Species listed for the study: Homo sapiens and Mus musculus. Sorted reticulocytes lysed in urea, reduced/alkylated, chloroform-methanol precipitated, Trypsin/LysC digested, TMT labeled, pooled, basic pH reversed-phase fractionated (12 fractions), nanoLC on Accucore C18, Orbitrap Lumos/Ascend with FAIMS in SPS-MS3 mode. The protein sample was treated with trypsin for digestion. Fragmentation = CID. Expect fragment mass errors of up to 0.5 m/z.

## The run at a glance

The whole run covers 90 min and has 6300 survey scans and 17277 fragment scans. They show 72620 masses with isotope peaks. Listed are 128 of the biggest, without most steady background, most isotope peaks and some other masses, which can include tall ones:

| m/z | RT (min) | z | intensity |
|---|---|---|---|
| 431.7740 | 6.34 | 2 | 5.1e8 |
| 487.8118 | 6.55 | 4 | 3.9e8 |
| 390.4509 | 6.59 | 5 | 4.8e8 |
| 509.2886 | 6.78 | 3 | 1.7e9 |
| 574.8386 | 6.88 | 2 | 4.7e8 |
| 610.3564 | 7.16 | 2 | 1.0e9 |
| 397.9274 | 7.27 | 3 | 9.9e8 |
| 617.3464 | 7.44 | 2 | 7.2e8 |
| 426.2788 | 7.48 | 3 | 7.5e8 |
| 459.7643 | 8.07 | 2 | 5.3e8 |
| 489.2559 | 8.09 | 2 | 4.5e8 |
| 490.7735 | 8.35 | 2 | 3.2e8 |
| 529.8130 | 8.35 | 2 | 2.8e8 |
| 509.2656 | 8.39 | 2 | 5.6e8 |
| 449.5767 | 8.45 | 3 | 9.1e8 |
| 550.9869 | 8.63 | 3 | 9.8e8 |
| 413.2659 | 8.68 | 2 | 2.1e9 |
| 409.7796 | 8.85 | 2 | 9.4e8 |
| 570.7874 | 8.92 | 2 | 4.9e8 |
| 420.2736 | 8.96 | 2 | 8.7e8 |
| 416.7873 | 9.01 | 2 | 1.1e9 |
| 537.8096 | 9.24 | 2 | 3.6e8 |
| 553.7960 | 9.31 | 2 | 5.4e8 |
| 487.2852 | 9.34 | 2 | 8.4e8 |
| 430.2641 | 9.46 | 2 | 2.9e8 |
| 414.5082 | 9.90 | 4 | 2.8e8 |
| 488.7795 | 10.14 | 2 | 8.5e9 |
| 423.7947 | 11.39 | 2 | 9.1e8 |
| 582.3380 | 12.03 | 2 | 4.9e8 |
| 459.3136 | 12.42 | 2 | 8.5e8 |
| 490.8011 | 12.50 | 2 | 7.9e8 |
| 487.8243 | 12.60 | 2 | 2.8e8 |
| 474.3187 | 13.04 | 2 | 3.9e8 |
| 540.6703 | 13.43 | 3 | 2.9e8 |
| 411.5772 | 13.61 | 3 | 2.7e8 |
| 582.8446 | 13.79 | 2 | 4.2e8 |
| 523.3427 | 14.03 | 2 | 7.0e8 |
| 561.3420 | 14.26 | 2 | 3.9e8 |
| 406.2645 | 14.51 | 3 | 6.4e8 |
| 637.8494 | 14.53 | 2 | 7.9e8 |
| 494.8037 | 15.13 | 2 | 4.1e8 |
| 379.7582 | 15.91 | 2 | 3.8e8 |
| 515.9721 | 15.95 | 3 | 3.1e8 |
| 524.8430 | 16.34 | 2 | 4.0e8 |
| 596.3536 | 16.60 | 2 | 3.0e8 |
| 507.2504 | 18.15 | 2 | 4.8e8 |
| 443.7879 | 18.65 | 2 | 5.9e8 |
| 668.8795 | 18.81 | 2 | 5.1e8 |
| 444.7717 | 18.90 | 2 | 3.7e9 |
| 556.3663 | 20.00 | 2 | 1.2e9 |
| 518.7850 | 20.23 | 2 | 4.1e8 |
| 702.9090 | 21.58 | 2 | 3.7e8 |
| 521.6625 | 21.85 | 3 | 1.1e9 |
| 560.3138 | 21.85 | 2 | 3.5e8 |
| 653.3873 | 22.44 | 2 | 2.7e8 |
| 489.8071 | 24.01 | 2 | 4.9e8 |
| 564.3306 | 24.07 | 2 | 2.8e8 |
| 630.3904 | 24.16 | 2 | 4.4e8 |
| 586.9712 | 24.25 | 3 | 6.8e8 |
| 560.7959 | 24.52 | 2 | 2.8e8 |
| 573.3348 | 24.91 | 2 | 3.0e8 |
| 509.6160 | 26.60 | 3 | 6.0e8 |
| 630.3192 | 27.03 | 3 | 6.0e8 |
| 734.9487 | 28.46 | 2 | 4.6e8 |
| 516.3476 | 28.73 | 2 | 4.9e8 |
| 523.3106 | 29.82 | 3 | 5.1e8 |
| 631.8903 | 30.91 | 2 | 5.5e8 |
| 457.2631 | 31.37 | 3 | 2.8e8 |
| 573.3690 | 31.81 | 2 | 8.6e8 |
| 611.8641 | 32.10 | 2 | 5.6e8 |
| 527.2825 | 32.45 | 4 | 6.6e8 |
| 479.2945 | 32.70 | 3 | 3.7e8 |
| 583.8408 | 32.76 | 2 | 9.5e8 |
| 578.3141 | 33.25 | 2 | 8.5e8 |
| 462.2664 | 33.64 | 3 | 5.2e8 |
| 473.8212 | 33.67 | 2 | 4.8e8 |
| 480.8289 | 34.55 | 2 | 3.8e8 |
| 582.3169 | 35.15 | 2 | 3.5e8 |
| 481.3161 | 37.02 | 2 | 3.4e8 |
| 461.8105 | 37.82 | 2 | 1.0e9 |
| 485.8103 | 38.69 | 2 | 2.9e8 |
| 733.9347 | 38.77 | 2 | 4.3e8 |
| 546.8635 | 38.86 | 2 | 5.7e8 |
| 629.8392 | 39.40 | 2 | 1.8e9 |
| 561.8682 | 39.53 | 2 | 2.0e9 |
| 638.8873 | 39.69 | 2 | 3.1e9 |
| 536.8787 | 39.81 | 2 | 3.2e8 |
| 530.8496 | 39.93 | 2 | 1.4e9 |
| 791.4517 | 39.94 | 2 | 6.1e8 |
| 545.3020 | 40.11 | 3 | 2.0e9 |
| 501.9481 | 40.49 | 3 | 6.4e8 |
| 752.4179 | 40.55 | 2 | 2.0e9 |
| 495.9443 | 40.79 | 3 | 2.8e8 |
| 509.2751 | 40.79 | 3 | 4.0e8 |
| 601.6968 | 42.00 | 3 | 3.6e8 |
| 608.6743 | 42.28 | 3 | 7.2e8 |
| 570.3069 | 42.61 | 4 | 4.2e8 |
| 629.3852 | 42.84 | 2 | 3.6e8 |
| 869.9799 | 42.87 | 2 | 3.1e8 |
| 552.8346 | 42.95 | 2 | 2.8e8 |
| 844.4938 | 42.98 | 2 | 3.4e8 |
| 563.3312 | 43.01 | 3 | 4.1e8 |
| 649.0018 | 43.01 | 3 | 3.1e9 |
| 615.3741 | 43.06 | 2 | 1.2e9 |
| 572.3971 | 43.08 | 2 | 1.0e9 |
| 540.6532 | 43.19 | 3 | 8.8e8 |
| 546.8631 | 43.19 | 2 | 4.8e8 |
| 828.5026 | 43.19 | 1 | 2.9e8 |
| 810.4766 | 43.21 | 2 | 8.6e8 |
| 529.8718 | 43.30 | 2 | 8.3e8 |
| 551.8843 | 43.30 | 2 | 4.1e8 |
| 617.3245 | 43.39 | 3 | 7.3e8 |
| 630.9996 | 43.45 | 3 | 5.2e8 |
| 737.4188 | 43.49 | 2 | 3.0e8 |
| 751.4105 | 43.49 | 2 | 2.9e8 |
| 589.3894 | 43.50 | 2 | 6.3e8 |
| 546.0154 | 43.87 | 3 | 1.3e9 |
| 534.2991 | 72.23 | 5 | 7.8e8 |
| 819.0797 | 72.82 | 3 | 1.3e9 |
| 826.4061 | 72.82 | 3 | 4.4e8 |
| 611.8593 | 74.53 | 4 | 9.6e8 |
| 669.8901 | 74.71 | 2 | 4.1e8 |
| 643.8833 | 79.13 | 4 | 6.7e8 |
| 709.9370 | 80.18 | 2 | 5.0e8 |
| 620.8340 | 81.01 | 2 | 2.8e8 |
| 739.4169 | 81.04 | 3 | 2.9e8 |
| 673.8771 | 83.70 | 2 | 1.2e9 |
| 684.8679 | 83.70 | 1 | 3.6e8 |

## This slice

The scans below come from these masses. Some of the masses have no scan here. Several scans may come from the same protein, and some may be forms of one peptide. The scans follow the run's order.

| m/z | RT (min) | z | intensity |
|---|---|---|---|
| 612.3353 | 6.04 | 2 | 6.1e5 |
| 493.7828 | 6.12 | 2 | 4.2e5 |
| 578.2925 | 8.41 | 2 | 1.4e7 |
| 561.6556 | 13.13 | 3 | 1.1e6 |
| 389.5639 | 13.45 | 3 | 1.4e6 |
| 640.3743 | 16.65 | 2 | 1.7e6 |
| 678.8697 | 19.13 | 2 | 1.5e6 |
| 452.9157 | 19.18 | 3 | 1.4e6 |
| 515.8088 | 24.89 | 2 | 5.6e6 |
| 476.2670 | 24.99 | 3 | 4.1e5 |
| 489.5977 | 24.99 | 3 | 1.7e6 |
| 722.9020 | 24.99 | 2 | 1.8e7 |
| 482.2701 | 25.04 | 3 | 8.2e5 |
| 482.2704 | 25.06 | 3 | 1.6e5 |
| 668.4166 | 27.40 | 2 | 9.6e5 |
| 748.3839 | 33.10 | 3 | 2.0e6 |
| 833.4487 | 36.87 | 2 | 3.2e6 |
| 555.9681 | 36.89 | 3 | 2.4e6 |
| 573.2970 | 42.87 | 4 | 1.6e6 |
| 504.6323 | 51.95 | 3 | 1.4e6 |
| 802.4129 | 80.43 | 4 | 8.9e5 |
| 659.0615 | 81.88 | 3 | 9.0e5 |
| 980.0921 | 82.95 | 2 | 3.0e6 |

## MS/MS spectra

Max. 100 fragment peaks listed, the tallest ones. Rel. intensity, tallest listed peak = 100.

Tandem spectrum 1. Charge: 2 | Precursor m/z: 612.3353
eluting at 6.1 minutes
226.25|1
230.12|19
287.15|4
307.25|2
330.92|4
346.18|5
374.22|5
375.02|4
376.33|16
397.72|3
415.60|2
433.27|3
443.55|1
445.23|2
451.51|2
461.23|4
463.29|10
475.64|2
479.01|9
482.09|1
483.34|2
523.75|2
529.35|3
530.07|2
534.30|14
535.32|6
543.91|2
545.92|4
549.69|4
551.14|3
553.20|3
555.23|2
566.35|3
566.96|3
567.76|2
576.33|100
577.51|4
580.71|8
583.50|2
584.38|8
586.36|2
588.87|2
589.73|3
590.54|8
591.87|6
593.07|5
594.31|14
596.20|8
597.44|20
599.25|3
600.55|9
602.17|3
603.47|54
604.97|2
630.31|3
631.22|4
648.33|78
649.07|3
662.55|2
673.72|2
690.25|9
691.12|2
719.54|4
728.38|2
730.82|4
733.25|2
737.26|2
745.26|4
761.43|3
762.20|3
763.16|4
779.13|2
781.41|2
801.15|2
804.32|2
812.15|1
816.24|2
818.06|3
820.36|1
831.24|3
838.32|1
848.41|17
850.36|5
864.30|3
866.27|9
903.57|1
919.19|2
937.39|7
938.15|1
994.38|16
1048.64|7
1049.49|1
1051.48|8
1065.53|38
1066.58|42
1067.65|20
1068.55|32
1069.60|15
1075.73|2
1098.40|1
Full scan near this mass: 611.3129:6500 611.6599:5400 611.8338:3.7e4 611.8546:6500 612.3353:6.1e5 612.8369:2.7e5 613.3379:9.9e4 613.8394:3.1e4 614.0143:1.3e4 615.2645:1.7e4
Possible peptides:
1. (+229.16)-GSSDNASK(+229.16) | firm
From: Abscission/NoCut checkpoint regulator (Zfyve19, Q9DAZ9)
Fragment ions:
b4	576.33
y4	648.33
prec-H2O++	603.47
b7	848.41
y1	376.33
y3	534.30
y2	463.29
b5	690.25
y7	937.39
y3 isotope	535.32
b2	374.22
y6	850.36
a2	346.18
b1	287.15
b4 isotope	577.51
b3	461.23
y4-H2O	630.31
b6	761.43
a3	433.27
b5 isotope	691.12

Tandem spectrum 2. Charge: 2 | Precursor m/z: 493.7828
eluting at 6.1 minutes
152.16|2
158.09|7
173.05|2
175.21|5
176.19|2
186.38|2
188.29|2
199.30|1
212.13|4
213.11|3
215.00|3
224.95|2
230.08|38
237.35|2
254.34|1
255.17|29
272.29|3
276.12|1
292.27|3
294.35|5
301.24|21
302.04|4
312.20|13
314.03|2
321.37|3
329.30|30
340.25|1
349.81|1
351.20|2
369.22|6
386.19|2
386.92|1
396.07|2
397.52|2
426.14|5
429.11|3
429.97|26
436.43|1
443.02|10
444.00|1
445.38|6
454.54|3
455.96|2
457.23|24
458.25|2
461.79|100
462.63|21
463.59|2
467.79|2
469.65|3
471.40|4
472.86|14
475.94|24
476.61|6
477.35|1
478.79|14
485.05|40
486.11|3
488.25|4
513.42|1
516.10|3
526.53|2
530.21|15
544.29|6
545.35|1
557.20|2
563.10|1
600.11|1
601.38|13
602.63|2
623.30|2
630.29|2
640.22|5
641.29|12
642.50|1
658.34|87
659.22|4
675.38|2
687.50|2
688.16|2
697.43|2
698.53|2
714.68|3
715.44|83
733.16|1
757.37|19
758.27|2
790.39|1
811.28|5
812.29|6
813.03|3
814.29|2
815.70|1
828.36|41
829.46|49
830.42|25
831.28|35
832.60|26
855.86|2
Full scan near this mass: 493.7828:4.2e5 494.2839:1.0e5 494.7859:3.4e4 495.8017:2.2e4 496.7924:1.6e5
Possible peptides:
1. (+229.16)-VQSGGGPR | firm
From: Serine/threonine-protein phosphatase 6 regulatory subunit 1 (Ppp6r1, Q7TSI3)
Fragment ions:
y7	658.34
b6	715.44
prec-H2O++	485.05
y3 or b1	329.30
y2-NH3	255.17
b2	457.23
a1	301.24
y6	530.21
b4	601.38
y3-NH3	312.20
b5-NH3 or y7-NH3	641.29
y5	443.02
y1-NH3	158.09
b3	544.29
y4-NH3	369.22
y5-NH3	426.14
y1	175.21
y7 isotope	659.22
y2	272.29
b6-H2O	697.43
y4	386.19
b2 isotope	458.25
b3 isotope	545.35
y5 isotope	444.00

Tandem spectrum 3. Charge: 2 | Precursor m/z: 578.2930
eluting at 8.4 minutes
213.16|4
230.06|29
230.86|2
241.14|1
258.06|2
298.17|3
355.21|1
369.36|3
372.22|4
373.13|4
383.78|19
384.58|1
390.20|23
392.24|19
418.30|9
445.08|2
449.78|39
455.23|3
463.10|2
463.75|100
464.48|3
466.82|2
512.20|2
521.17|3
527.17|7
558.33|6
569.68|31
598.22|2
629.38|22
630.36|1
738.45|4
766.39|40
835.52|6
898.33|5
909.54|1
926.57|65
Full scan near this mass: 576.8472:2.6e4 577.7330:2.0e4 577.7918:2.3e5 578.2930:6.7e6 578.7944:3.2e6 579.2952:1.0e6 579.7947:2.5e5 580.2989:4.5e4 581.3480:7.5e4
Possible peptides:
1. (+229.16)-GASIAHC(+57.02)PN | firm
From: Guanine deaminase (Gda, Q9R111)
Fragment ions:
b7++	463.75
b7	926.57
b6	766.39
prec-H2O++	569.68
y2	230.06
y3	390.20
b5	629.38
b6++	383.78
y4	527.17
b4	558.33
y3-H2O	372.22
y2-NH3	213.16
a6	738.45
y5	598.22
b5 isotope	630.36

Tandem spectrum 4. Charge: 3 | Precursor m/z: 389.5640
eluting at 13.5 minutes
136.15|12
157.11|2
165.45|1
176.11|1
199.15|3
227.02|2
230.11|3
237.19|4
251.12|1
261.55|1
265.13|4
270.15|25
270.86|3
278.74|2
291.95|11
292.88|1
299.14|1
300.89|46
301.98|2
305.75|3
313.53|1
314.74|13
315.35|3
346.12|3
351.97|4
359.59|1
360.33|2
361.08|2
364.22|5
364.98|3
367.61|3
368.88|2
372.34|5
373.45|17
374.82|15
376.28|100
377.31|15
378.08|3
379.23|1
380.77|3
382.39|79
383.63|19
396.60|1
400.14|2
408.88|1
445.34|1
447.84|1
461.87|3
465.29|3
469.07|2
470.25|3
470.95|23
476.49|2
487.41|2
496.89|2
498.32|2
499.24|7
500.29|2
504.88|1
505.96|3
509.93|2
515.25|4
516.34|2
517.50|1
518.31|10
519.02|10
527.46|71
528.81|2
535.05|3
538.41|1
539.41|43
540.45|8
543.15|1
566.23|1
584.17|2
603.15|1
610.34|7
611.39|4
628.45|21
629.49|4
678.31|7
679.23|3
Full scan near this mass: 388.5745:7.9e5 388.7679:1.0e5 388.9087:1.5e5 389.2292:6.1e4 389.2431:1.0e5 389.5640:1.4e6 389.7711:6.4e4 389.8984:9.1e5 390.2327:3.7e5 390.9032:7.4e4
Possible peptides:
1. ILHTYYK(+229.16) | firm
From: Eukaryotic translation initiation factor 3 subunit C (Eif3c, Q8R1B4) (or a close relative)
Fragment ions:
y1	376.28
y6++	527.46
y2	539.41
y2++	270.15
y5++	470.95
b5	628.45
y1 isotope	377.31
b5++	314.74
Y immonium	136.15
y6-H2O++	518.31
y2 isotope	540.45
b3	364.22
b5 isotope	629.49
b4	465.29

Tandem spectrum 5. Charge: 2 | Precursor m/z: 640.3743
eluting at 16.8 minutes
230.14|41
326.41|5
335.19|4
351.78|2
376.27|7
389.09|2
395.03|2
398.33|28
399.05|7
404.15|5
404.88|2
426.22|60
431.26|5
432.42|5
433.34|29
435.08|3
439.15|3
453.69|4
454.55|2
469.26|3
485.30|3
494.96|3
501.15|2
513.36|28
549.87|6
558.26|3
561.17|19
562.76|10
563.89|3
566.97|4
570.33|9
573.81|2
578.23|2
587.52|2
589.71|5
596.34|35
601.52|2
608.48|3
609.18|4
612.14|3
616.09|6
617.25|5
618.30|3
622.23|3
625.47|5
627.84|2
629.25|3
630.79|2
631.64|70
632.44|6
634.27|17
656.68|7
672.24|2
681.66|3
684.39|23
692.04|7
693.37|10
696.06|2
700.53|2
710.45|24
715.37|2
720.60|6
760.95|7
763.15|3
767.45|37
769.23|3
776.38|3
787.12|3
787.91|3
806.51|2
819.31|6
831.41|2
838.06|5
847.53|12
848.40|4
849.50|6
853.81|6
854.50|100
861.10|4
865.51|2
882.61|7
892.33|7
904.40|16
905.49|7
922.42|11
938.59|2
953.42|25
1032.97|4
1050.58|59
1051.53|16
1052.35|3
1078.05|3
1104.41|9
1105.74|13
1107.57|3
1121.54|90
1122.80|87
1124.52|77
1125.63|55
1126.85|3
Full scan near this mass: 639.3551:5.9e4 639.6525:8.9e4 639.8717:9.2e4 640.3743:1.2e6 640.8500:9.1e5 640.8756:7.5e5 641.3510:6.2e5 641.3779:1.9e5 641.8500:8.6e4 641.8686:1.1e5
Possible peptides:
1. (+229.16)-PVSGNYGK(+229.16) | firm
From: Eukaryotic translation initiation factor 3 subunit C (Eif3c, Q8R1B4)
Fragment ions:
y6	854.50
prec-H2O++	631.64
b2	426.22
y5	767.45
y3	596.34
y2	433.34
a2	398.33
b3	513.36
y7	953.42
y4	710.45
b5	684.39
b7	904.40
b6	847.53
y4-NH3	693.37
b4	570.33
b7 isotope	905.49
y1	376.27
b6 isotope	848.40
a3	485.30

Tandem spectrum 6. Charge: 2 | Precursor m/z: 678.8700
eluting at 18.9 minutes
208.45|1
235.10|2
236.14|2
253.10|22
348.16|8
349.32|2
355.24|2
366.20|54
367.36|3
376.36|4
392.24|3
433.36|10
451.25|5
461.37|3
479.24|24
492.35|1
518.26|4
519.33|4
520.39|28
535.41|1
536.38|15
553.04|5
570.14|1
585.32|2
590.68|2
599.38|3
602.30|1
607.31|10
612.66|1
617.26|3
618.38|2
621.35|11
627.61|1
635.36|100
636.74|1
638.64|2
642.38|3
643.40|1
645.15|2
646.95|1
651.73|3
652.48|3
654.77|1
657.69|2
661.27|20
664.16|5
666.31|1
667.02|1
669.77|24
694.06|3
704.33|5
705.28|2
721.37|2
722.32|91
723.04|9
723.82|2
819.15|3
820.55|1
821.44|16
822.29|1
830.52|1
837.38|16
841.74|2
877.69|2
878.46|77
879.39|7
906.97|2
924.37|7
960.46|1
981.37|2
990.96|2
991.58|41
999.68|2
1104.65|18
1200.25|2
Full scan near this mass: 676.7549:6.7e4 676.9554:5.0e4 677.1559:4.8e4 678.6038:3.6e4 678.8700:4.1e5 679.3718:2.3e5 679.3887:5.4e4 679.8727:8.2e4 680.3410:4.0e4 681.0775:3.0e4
Possible peptides:
1. DHLLGVSDSGK(+229.16) | firm
From: Guanine deaminase (Gda, Q9R111)
Fragment ions:
y4 or b6	635.36
y5	722.32
y7	878.46
b3	366.20
y8	991.58
y3	520.39
prec-H2O++	669.77
b4	479.24
b2	253.10
y9	1104.65
y6	821.44
b8	837.38
b5	536.38
y10++	621.35
y2	433.36
a6	607.31
b3-H2O	348.16
b9	924.37
y7 isotope	879.39
y9++	553.04
a4	451.25
y1	376.36
b5-H2O	518.26
b4-H2O	461.37
b3 isotope	367.36
b10	981.37
y6 isotope	822.29

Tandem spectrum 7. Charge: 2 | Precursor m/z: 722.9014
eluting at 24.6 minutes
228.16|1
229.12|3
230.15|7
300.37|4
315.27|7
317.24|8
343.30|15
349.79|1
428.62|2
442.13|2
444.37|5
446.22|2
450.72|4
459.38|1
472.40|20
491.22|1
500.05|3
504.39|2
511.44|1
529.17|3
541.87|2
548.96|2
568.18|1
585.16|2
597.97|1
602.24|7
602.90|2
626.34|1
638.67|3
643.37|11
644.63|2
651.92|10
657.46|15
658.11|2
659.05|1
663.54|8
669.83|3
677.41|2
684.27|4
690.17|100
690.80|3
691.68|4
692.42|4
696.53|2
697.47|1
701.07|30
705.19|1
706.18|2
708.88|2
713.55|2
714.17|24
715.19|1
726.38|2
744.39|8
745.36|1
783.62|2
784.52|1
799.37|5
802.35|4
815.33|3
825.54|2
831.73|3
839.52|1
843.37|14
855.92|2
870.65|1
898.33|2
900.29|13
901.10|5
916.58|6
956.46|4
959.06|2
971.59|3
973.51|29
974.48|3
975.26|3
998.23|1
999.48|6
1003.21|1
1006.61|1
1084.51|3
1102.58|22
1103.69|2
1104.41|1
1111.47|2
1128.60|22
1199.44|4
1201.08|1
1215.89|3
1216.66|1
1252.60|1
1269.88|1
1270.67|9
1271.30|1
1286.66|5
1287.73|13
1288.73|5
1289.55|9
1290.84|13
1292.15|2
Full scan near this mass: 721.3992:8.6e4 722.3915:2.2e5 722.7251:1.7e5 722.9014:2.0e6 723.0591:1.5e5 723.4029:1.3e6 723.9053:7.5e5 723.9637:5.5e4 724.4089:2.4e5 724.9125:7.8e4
Possible peptides:
1. (+229.16)-LEGNTVGVEAAR | firm
From: Ran GTPase-activating protein 1 (Rangap1, P46061)
Fragment ions:
y7	701.07
y10	973.51
prec-H2O++	714.17
b9	1128.60
y11	1102.58
b2	472.40
b1	343.30
b6	843.37
b7	900.29
b4	643.37
b11	1270.67
b5	744.39
y3	317.24
y6	602.24
a1	315.27
b8	999.48
y9	916.58
b7 isotope	901.10
a2	444.37
y8	802.35
b10	1199.44
y7-NH3	684.27
y10-NH3	956.46
y11-H2O	1084.51
b3	529.17
y2-NH3	229.12
a8	971.59
y10 isotope	974.48
b6-H2O	825.54
y11 isotope	1103.69
b5 isotope	745.36

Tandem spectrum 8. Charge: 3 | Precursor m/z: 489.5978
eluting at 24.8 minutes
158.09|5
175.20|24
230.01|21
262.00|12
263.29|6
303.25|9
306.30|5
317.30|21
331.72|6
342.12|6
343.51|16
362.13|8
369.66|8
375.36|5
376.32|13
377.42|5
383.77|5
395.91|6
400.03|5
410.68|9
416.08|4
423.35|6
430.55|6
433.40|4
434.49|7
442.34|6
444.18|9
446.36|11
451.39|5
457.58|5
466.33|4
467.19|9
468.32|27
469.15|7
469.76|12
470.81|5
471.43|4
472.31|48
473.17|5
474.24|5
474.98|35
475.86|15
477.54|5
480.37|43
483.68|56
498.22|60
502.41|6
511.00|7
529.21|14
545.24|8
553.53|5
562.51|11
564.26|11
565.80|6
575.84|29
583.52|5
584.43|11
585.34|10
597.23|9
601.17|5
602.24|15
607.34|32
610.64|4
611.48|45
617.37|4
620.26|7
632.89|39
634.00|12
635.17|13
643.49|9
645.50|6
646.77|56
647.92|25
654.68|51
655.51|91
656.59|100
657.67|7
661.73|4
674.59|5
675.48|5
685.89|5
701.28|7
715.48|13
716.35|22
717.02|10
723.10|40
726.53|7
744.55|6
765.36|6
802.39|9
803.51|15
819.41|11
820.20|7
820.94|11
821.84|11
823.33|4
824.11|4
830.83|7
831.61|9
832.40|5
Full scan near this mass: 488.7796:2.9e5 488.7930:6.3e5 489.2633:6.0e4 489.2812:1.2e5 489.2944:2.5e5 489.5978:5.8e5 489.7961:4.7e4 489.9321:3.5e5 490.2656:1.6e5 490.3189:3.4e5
Possible peptides: unassigned

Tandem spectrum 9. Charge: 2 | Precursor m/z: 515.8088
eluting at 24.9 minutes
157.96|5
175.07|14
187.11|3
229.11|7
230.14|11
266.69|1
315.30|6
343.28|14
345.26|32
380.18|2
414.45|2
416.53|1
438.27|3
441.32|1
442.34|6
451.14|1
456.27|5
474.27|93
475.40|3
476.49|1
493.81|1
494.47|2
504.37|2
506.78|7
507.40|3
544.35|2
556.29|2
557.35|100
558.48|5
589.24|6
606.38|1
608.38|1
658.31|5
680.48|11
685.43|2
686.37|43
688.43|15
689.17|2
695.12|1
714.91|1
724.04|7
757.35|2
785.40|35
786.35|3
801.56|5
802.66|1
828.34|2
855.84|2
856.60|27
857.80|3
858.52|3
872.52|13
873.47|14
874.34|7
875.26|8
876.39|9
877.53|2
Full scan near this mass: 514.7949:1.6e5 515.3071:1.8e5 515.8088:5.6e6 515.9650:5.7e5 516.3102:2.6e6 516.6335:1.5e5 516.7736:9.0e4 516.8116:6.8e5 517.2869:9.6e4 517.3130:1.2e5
Possible peptides:
1. (+229.16)-LVDEVAR | firm
From: HAUS augmin-like complex, subunit 6 (Haus6, Q6NV99)
Fragment ions:
b3	557.35
y4	474.27
b4	686.37
b5	785.40
y3	345.26
b6	856.60
y6	688.43
b1	343.28
y1	175.07
y2-NH3	229.11
prec-H2O++	506.78
y5	589.24
a1	315.30
b2	442.34
a4	658.31
y4-H2O	456.27
b3 isotope	558.48
y4 isotope	475.40
b5 isotope	786.35

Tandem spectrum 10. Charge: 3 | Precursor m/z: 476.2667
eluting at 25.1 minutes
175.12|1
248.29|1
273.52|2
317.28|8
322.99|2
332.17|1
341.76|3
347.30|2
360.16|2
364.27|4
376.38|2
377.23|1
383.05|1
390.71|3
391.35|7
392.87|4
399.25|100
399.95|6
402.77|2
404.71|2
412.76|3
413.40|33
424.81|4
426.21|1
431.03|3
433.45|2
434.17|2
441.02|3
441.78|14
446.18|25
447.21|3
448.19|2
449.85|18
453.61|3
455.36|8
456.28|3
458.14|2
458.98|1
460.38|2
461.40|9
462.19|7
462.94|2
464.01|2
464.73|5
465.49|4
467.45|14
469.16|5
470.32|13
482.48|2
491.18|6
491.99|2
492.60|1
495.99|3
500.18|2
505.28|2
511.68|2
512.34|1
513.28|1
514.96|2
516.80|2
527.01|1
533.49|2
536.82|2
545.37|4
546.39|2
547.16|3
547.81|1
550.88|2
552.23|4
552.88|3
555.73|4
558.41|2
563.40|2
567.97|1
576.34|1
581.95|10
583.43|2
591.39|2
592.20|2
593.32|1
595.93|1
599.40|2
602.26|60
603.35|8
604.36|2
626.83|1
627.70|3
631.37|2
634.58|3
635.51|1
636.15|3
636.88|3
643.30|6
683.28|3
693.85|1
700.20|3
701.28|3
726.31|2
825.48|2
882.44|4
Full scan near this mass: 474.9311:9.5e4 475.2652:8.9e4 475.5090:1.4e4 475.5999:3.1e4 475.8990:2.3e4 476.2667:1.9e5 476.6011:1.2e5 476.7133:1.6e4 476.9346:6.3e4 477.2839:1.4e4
Relative to scan 7, the neutral mass is about 18.01 Da lighter. The peaks in common include that scan's b4, y3, y6 and y7. Moved by the same mass: that scan's b7 to 882.44.
Possible peptides:
1. (+229.16)-LEGNT(-18.01)VGVEAAR | good
From: Ran GTPase-activating protein 1 (Rangap1, P46061)
Fragment ions:
y6	602.26
b6++	413.40
y4	446.18
y9++	449.85
b7++	441.78
prec-H2O+++	470.32
y6 isotope	603.35
y3	317.28
b4	643.30
b7	882.44
b9++	555.73
y8++	392.87
y5	545.37
y7	701.28
y4 isotope	447.21

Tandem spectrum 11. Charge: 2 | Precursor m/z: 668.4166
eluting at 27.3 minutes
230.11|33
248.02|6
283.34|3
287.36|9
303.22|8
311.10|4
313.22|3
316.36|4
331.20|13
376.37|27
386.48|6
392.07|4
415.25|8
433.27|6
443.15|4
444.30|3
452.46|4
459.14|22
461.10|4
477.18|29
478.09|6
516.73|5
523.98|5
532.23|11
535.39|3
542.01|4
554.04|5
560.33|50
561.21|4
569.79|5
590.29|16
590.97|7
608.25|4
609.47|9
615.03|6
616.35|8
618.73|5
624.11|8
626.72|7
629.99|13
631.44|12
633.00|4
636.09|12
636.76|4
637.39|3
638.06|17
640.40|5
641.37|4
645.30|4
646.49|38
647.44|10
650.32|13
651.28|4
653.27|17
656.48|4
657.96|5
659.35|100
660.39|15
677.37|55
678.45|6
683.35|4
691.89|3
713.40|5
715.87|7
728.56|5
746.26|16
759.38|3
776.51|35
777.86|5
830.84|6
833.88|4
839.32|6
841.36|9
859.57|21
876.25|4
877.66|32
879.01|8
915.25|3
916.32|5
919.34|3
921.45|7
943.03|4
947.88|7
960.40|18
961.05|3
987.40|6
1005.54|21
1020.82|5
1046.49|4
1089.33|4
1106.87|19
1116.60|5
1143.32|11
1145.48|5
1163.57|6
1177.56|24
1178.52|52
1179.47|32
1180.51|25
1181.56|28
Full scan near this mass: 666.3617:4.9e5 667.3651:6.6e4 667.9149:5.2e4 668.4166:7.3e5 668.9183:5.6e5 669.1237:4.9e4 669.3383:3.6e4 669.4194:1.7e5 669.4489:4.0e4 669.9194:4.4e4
Possible peptides:
1. (+229.16)-TQTVSLTK(+229.16) | firm
From: HAUS augmin-like complex, subunit 6 (Haus6, Q6NV99)
Fragment ions:
y4	677.37
b3	560.33
y5	776.51
y6	877.66
y2	477.18
y1	376.37
b2	459.14
y7	1005.54
b6 or y6-H2O	859.57
b7	960.40
y3	590.29
b5	746.26
b1	331.20
a3	532.23
b6-H2O	841.36
a1	303.22
y4 isotope	678.45
y2 isotope	478.09
b3 isotope	561.21

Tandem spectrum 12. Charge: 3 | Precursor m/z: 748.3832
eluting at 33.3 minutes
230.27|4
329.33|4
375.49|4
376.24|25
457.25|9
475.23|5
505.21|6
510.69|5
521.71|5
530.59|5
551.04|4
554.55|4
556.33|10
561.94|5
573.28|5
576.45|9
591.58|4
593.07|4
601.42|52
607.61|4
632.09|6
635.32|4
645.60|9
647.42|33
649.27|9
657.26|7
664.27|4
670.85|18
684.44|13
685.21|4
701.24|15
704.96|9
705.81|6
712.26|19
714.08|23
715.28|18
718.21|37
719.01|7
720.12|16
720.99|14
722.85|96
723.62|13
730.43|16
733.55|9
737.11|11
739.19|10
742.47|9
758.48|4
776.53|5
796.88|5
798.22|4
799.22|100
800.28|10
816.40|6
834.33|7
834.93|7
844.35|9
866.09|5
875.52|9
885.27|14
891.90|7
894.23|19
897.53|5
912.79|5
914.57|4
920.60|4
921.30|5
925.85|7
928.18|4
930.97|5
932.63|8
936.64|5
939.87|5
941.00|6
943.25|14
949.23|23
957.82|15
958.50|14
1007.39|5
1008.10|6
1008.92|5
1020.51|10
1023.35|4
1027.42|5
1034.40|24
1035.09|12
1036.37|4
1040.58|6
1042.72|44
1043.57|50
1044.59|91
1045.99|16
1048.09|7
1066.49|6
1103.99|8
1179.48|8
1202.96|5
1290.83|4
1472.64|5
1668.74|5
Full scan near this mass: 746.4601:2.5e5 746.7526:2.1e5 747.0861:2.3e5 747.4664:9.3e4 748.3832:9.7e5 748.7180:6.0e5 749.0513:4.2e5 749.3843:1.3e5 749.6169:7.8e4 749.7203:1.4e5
Possible peptides:
1. (+229.16)-VQVQDNEGC(+57.02)SVEATVK(+229.16) + a sodium ion in place of a proton (+21.982 Da) (site open) | good
From: Filamin-A (Flna, Q8BTM8)
Fragment ions:
b12++ or b5	799.22
y11++	722.85
y9++	601.42
b7	1042.72
y4	647.42
y1	376.24
y14++	894.23
y15++	957.82
b4	684.44
b3	556.33
y3	576.45
y13++	844.35
prec-H2O+++	742.47
b2	457.25
b13++	834.33
y6	897.53
y2	475.23
b1	329.33

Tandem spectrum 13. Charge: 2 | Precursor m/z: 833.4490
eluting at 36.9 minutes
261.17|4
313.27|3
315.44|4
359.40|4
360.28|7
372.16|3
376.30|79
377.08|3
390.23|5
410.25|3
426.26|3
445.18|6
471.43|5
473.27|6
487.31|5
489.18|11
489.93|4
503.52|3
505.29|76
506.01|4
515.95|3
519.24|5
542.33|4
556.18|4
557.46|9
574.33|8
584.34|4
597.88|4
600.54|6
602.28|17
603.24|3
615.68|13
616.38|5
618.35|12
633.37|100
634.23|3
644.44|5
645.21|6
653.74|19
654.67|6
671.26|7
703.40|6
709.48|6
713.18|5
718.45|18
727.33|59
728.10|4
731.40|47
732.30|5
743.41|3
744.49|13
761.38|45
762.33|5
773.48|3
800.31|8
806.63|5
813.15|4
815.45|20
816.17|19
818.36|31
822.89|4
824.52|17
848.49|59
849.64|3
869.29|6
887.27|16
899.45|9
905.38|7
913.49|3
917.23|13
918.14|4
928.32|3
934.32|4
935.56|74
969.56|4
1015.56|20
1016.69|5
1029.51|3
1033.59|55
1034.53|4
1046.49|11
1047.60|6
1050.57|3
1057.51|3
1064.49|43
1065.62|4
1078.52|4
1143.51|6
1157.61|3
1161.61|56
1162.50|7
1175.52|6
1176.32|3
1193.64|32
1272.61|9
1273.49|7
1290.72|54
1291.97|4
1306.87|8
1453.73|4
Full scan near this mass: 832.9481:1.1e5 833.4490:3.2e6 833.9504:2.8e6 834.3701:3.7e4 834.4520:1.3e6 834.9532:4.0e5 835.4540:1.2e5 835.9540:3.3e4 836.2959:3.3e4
Possible peptides:
1. IVFLEESSQQEK(+229.16) | firm
From: Guanine deaminase (Gda, Q9R111)
Fragment ions:
y3	633.37
y1	376.30
y2	505.29
y6	935.56
y10++	727.33
y5	848.49
b10	1161.61
b9	1033.59
b11	1290.72
b6	731.40
y4	761.38
y7	1064.49
y8	1193.64
b7	818.36
b9-H2O	1015.56
y9++	653.74
y10-H2O++	718.45
prec-H2O++	824.52
b5	602.28
y4-NH3	744.49
y7-H2O	1046.49
b11-H2O	1272.61
b7-H2O	800.31
a5	574.33
b10 isotope	1162.50
b8	905.38
b3	360.28
b11-H2O isotope	1273.49
b4	473.27
b10-H2O	1143.51
y8-H2O	1175.52
a6	703.40
b9-H2O isotope	1016.69
y2-H2O	487.31
b6 isotope	732.30
y4 isotope	762.33
y3-NH3	616.38
y10	1453.73
y7 isotope	1065.62
b5-H2O	584.34
b9 isotope	1034.53
y3 isotope	634.23
b5 isotope	603.24
y4-H2O	743.41
y8-H2O isotope	1176.32
y5 isotope	849.64

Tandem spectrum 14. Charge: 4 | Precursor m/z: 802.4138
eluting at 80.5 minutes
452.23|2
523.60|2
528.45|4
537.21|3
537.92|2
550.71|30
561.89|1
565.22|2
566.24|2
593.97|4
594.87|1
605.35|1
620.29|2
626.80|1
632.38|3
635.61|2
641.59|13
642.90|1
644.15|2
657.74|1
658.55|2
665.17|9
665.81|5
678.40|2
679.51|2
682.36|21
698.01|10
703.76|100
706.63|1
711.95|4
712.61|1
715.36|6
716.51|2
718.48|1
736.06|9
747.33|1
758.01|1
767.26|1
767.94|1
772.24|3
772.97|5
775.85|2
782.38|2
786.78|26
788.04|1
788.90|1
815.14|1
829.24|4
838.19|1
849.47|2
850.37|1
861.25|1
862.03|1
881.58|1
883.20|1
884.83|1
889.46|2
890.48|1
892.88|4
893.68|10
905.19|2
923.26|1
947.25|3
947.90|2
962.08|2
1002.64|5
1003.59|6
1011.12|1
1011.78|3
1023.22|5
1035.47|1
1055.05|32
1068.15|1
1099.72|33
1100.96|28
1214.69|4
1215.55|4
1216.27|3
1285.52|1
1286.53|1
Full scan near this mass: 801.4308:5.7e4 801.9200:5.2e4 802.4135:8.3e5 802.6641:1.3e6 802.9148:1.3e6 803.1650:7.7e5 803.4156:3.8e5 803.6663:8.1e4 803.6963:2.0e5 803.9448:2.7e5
Possible peptides:
1. (+229.16)-DLM(+15.99)LMSHLQDNIQHADPPVQILYNR | good
From: Eukaryotic translation initiation factor 3 subunit C (Eif3c, Q8R1B4) (or a close relative)
Fragment ions:
b16+++	703.76
y9	1099.72
y9++	550.71
y20+++	786.78
b14+++	641.59
b17+++	736.06
b15+++	665.17
b10++	715.36
y8	1002.64
b12++	829.24
y12++	711.95
y10	1214.69
b8++	593.97
y16++	947.25
b5	849.47
y15++	889.46
y4	565.22
b5 isotope	850.37

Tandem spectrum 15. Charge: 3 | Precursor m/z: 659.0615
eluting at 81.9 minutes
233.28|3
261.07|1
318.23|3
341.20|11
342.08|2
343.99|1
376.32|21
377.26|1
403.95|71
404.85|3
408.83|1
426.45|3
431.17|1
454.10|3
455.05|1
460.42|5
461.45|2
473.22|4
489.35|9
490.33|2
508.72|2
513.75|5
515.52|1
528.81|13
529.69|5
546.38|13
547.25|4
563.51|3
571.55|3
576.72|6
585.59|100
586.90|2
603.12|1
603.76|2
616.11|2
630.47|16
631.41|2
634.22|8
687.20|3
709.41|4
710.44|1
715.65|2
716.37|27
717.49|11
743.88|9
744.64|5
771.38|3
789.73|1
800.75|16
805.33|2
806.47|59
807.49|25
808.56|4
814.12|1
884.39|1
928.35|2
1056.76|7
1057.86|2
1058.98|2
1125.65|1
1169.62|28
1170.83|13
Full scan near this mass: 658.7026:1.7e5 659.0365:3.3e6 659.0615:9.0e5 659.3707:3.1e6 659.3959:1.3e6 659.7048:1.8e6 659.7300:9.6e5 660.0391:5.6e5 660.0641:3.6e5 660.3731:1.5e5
Possible peptides:
1. (+229.16)-M(+15.99)LLLPDQLPYGLK(+229.16) | firm
From: Ubiquitin/ISG15-conjugating enzyme E2 L6 (Ube2l6, Q9QZU9)
Fragment ions:
b8++	585.59
y5++	403.95
y5	806.47
b8	1169.62
b4	716.37
y5 isotope	807.49
y1	376.32
y9++	630.47
b12++	800.75
y3	546.38
b7++	528.81
b4 isotope	717.49
b11++ or y11++	743.88
y2	489.35
b9++	634.22
b7	1056.76
y6++	460.42
y4	709.41
y3 isotope	547.25
b7 isotope	1057.86
y4 isotope	710.44

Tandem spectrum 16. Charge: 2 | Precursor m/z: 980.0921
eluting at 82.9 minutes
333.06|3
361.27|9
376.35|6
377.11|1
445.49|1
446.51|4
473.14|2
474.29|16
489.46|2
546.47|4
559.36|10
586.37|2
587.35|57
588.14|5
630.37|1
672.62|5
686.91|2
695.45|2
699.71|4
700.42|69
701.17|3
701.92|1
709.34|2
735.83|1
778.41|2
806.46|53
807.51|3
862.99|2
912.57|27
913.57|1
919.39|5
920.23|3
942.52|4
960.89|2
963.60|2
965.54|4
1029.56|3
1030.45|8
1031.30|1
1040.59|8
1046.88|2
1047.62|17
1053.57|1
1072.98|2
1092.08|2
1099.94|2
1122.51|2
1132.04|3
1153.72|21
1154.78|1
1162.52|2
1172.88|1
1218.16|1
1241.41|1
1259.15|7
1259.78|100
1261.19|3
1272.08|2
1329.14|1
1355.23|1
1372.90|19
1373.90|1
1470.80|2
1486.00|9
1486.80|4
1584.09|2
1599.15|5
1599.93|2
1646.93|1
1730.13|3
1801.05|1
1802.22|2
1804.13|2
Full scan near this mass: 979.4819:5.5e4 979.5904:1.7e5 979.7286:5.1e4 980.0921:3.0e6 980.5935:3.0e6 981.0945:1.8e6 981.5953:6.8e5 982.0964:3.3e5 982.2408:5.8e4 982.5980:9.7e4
Relative to scan 15, the neutral mass is about 15.99 Da lighter. The peaks in common include that scan's y1, y2, y3, y4 and y5. Shifted by that mass: that scan's b4 to 700.42, b7 to 1040.59, b8 to 1153.72.
Possible peptides:
1. (+229.16)-MLLLPDQLPYGLK(+229.16) | firm
From: Ubiquitin/ISG15-conjugating enzyme E2 L6 (Ube2l6, Q9QZU9)
Fragment ions:
y9	1259.78
b4	700.42
b3	587.35
y5	806.46
b6	912.57
b8	1153.72
y10	1372.90
y7	1047.62
b2	474.29
a3	559.36
y11	1486.00
b1	361.27
b7	1040.59
y1	376.35
y12	1599.15
a4	672.62
a2	446.51
y3	546.47
y11 isotope	1486.80
y7-H2O	1029.56
y5 isotope	807.51
a1	333.06
b12	1584.09
y2	489.46
y4	709.34
y10 isotope	1373.90
b6 isotope	913.57
b8 isotope	1154.78

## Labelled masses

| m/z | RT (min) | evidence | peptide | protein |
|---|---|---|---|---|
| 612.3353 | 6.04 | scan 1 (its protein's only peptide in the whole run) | (+229.16)-GSSDNASK(+229.16) | Zfyve19 (rests on one peptide) |
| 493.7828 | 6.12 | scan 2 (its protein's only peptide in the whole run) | (+229.16)-VQSGGGPR | Ppp6r1 (rests on one peptide) |
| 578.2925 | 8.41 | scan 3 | (+229.16)-GASIAHC(+57.02)PN | Gda |
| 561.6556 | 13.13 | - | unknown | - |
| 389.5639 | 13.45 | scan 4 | ILHTYYK(+229.16) | Eif3c (or a close relative) |
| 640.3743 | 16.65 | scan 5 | (+229.16)-PVSGNYGK(+229.16) | Eif3c |
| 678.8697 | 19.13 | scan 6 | DHLLGVSDSGK(+229.16) | Gda |
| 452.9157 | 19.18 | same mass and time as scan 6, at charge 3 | DHLLGVSDSGK(+229.16) | Gda |
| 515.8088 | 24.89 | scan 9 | (+229.16)-LVDEVAR | Haus6 |
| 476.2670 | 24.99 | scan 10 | (+229.16)-LEGNT(-18.01)VGVEAAR | Rangap1 |
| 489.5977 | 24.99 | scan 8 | unknown | - |
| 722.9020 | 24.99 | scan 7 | (+229.16)-LEGNTVGVEAAR | Rangap1 |
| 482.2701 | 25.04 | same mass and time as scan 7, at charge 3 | (+229.16)-LEGNTVGVEAAR | Rangap1 |
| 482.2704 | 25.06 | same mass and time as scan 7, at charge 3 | (+229.16)-LEGNTVGVEAAR | Rangap1 |
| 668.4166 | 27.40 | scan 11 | (+229.16)-TQTVSLTK(+229.16) | Haus6 |
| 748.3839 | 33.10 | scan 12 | (+229.16)-VQVQDNEGC(+57.02)SVEATVK(+229.16) + a sodium ion in place of a proton (+21.982 Da) (site open) | Flna |
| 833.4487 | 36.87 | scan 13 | IVFLEESSQQEK(+229.16) | Gda |
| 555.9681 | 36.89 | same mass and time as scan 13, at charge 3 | IVFLEESSQQEK(+229.16) | Gda |
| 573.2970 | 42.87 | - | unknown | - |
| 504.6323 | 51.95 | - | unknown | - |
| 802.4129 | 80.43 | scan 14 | (+229.16)-DLM(+15.99)LMSHLQDNIQHADPPVQILYNR | Eif3c (or a close relative) |
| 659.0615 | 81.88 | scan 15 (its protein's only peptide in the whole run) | (+229.16)-M(+15.99)LLLPDQLPYGLK(+229.16) | Ube2l6 (rests on one peptide) |
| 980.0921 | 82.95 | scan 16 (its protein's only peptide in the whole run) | (+229.16)-MLLLPDQLPYGLK(+229.16) | Ube2l6 (rests on one peptide) |

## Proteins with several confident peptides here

- Scans 3, 6 and 13: 3 peptides of Guanine deaminase (Gda, Q9R111). These scans cover residues 31-53 and 295-303 of its 454 residues.
- Scans 4, 5 and 14: 3 peptides of Eukaryotic translation initiation factor 3 subunit C (Eif3c, Q8R1B4). These scans cover residues 26-33, 505-511 and 585-609 of its 911 residues. 2 of the peptides could also come from a close relative.
- Scans 9 and 11: 2 peptides of HAUS augmin-like complex, subunit 6 (Haus6, Q6NV99). These scans cover residues 538-544 and 886-893 of its 933 residues.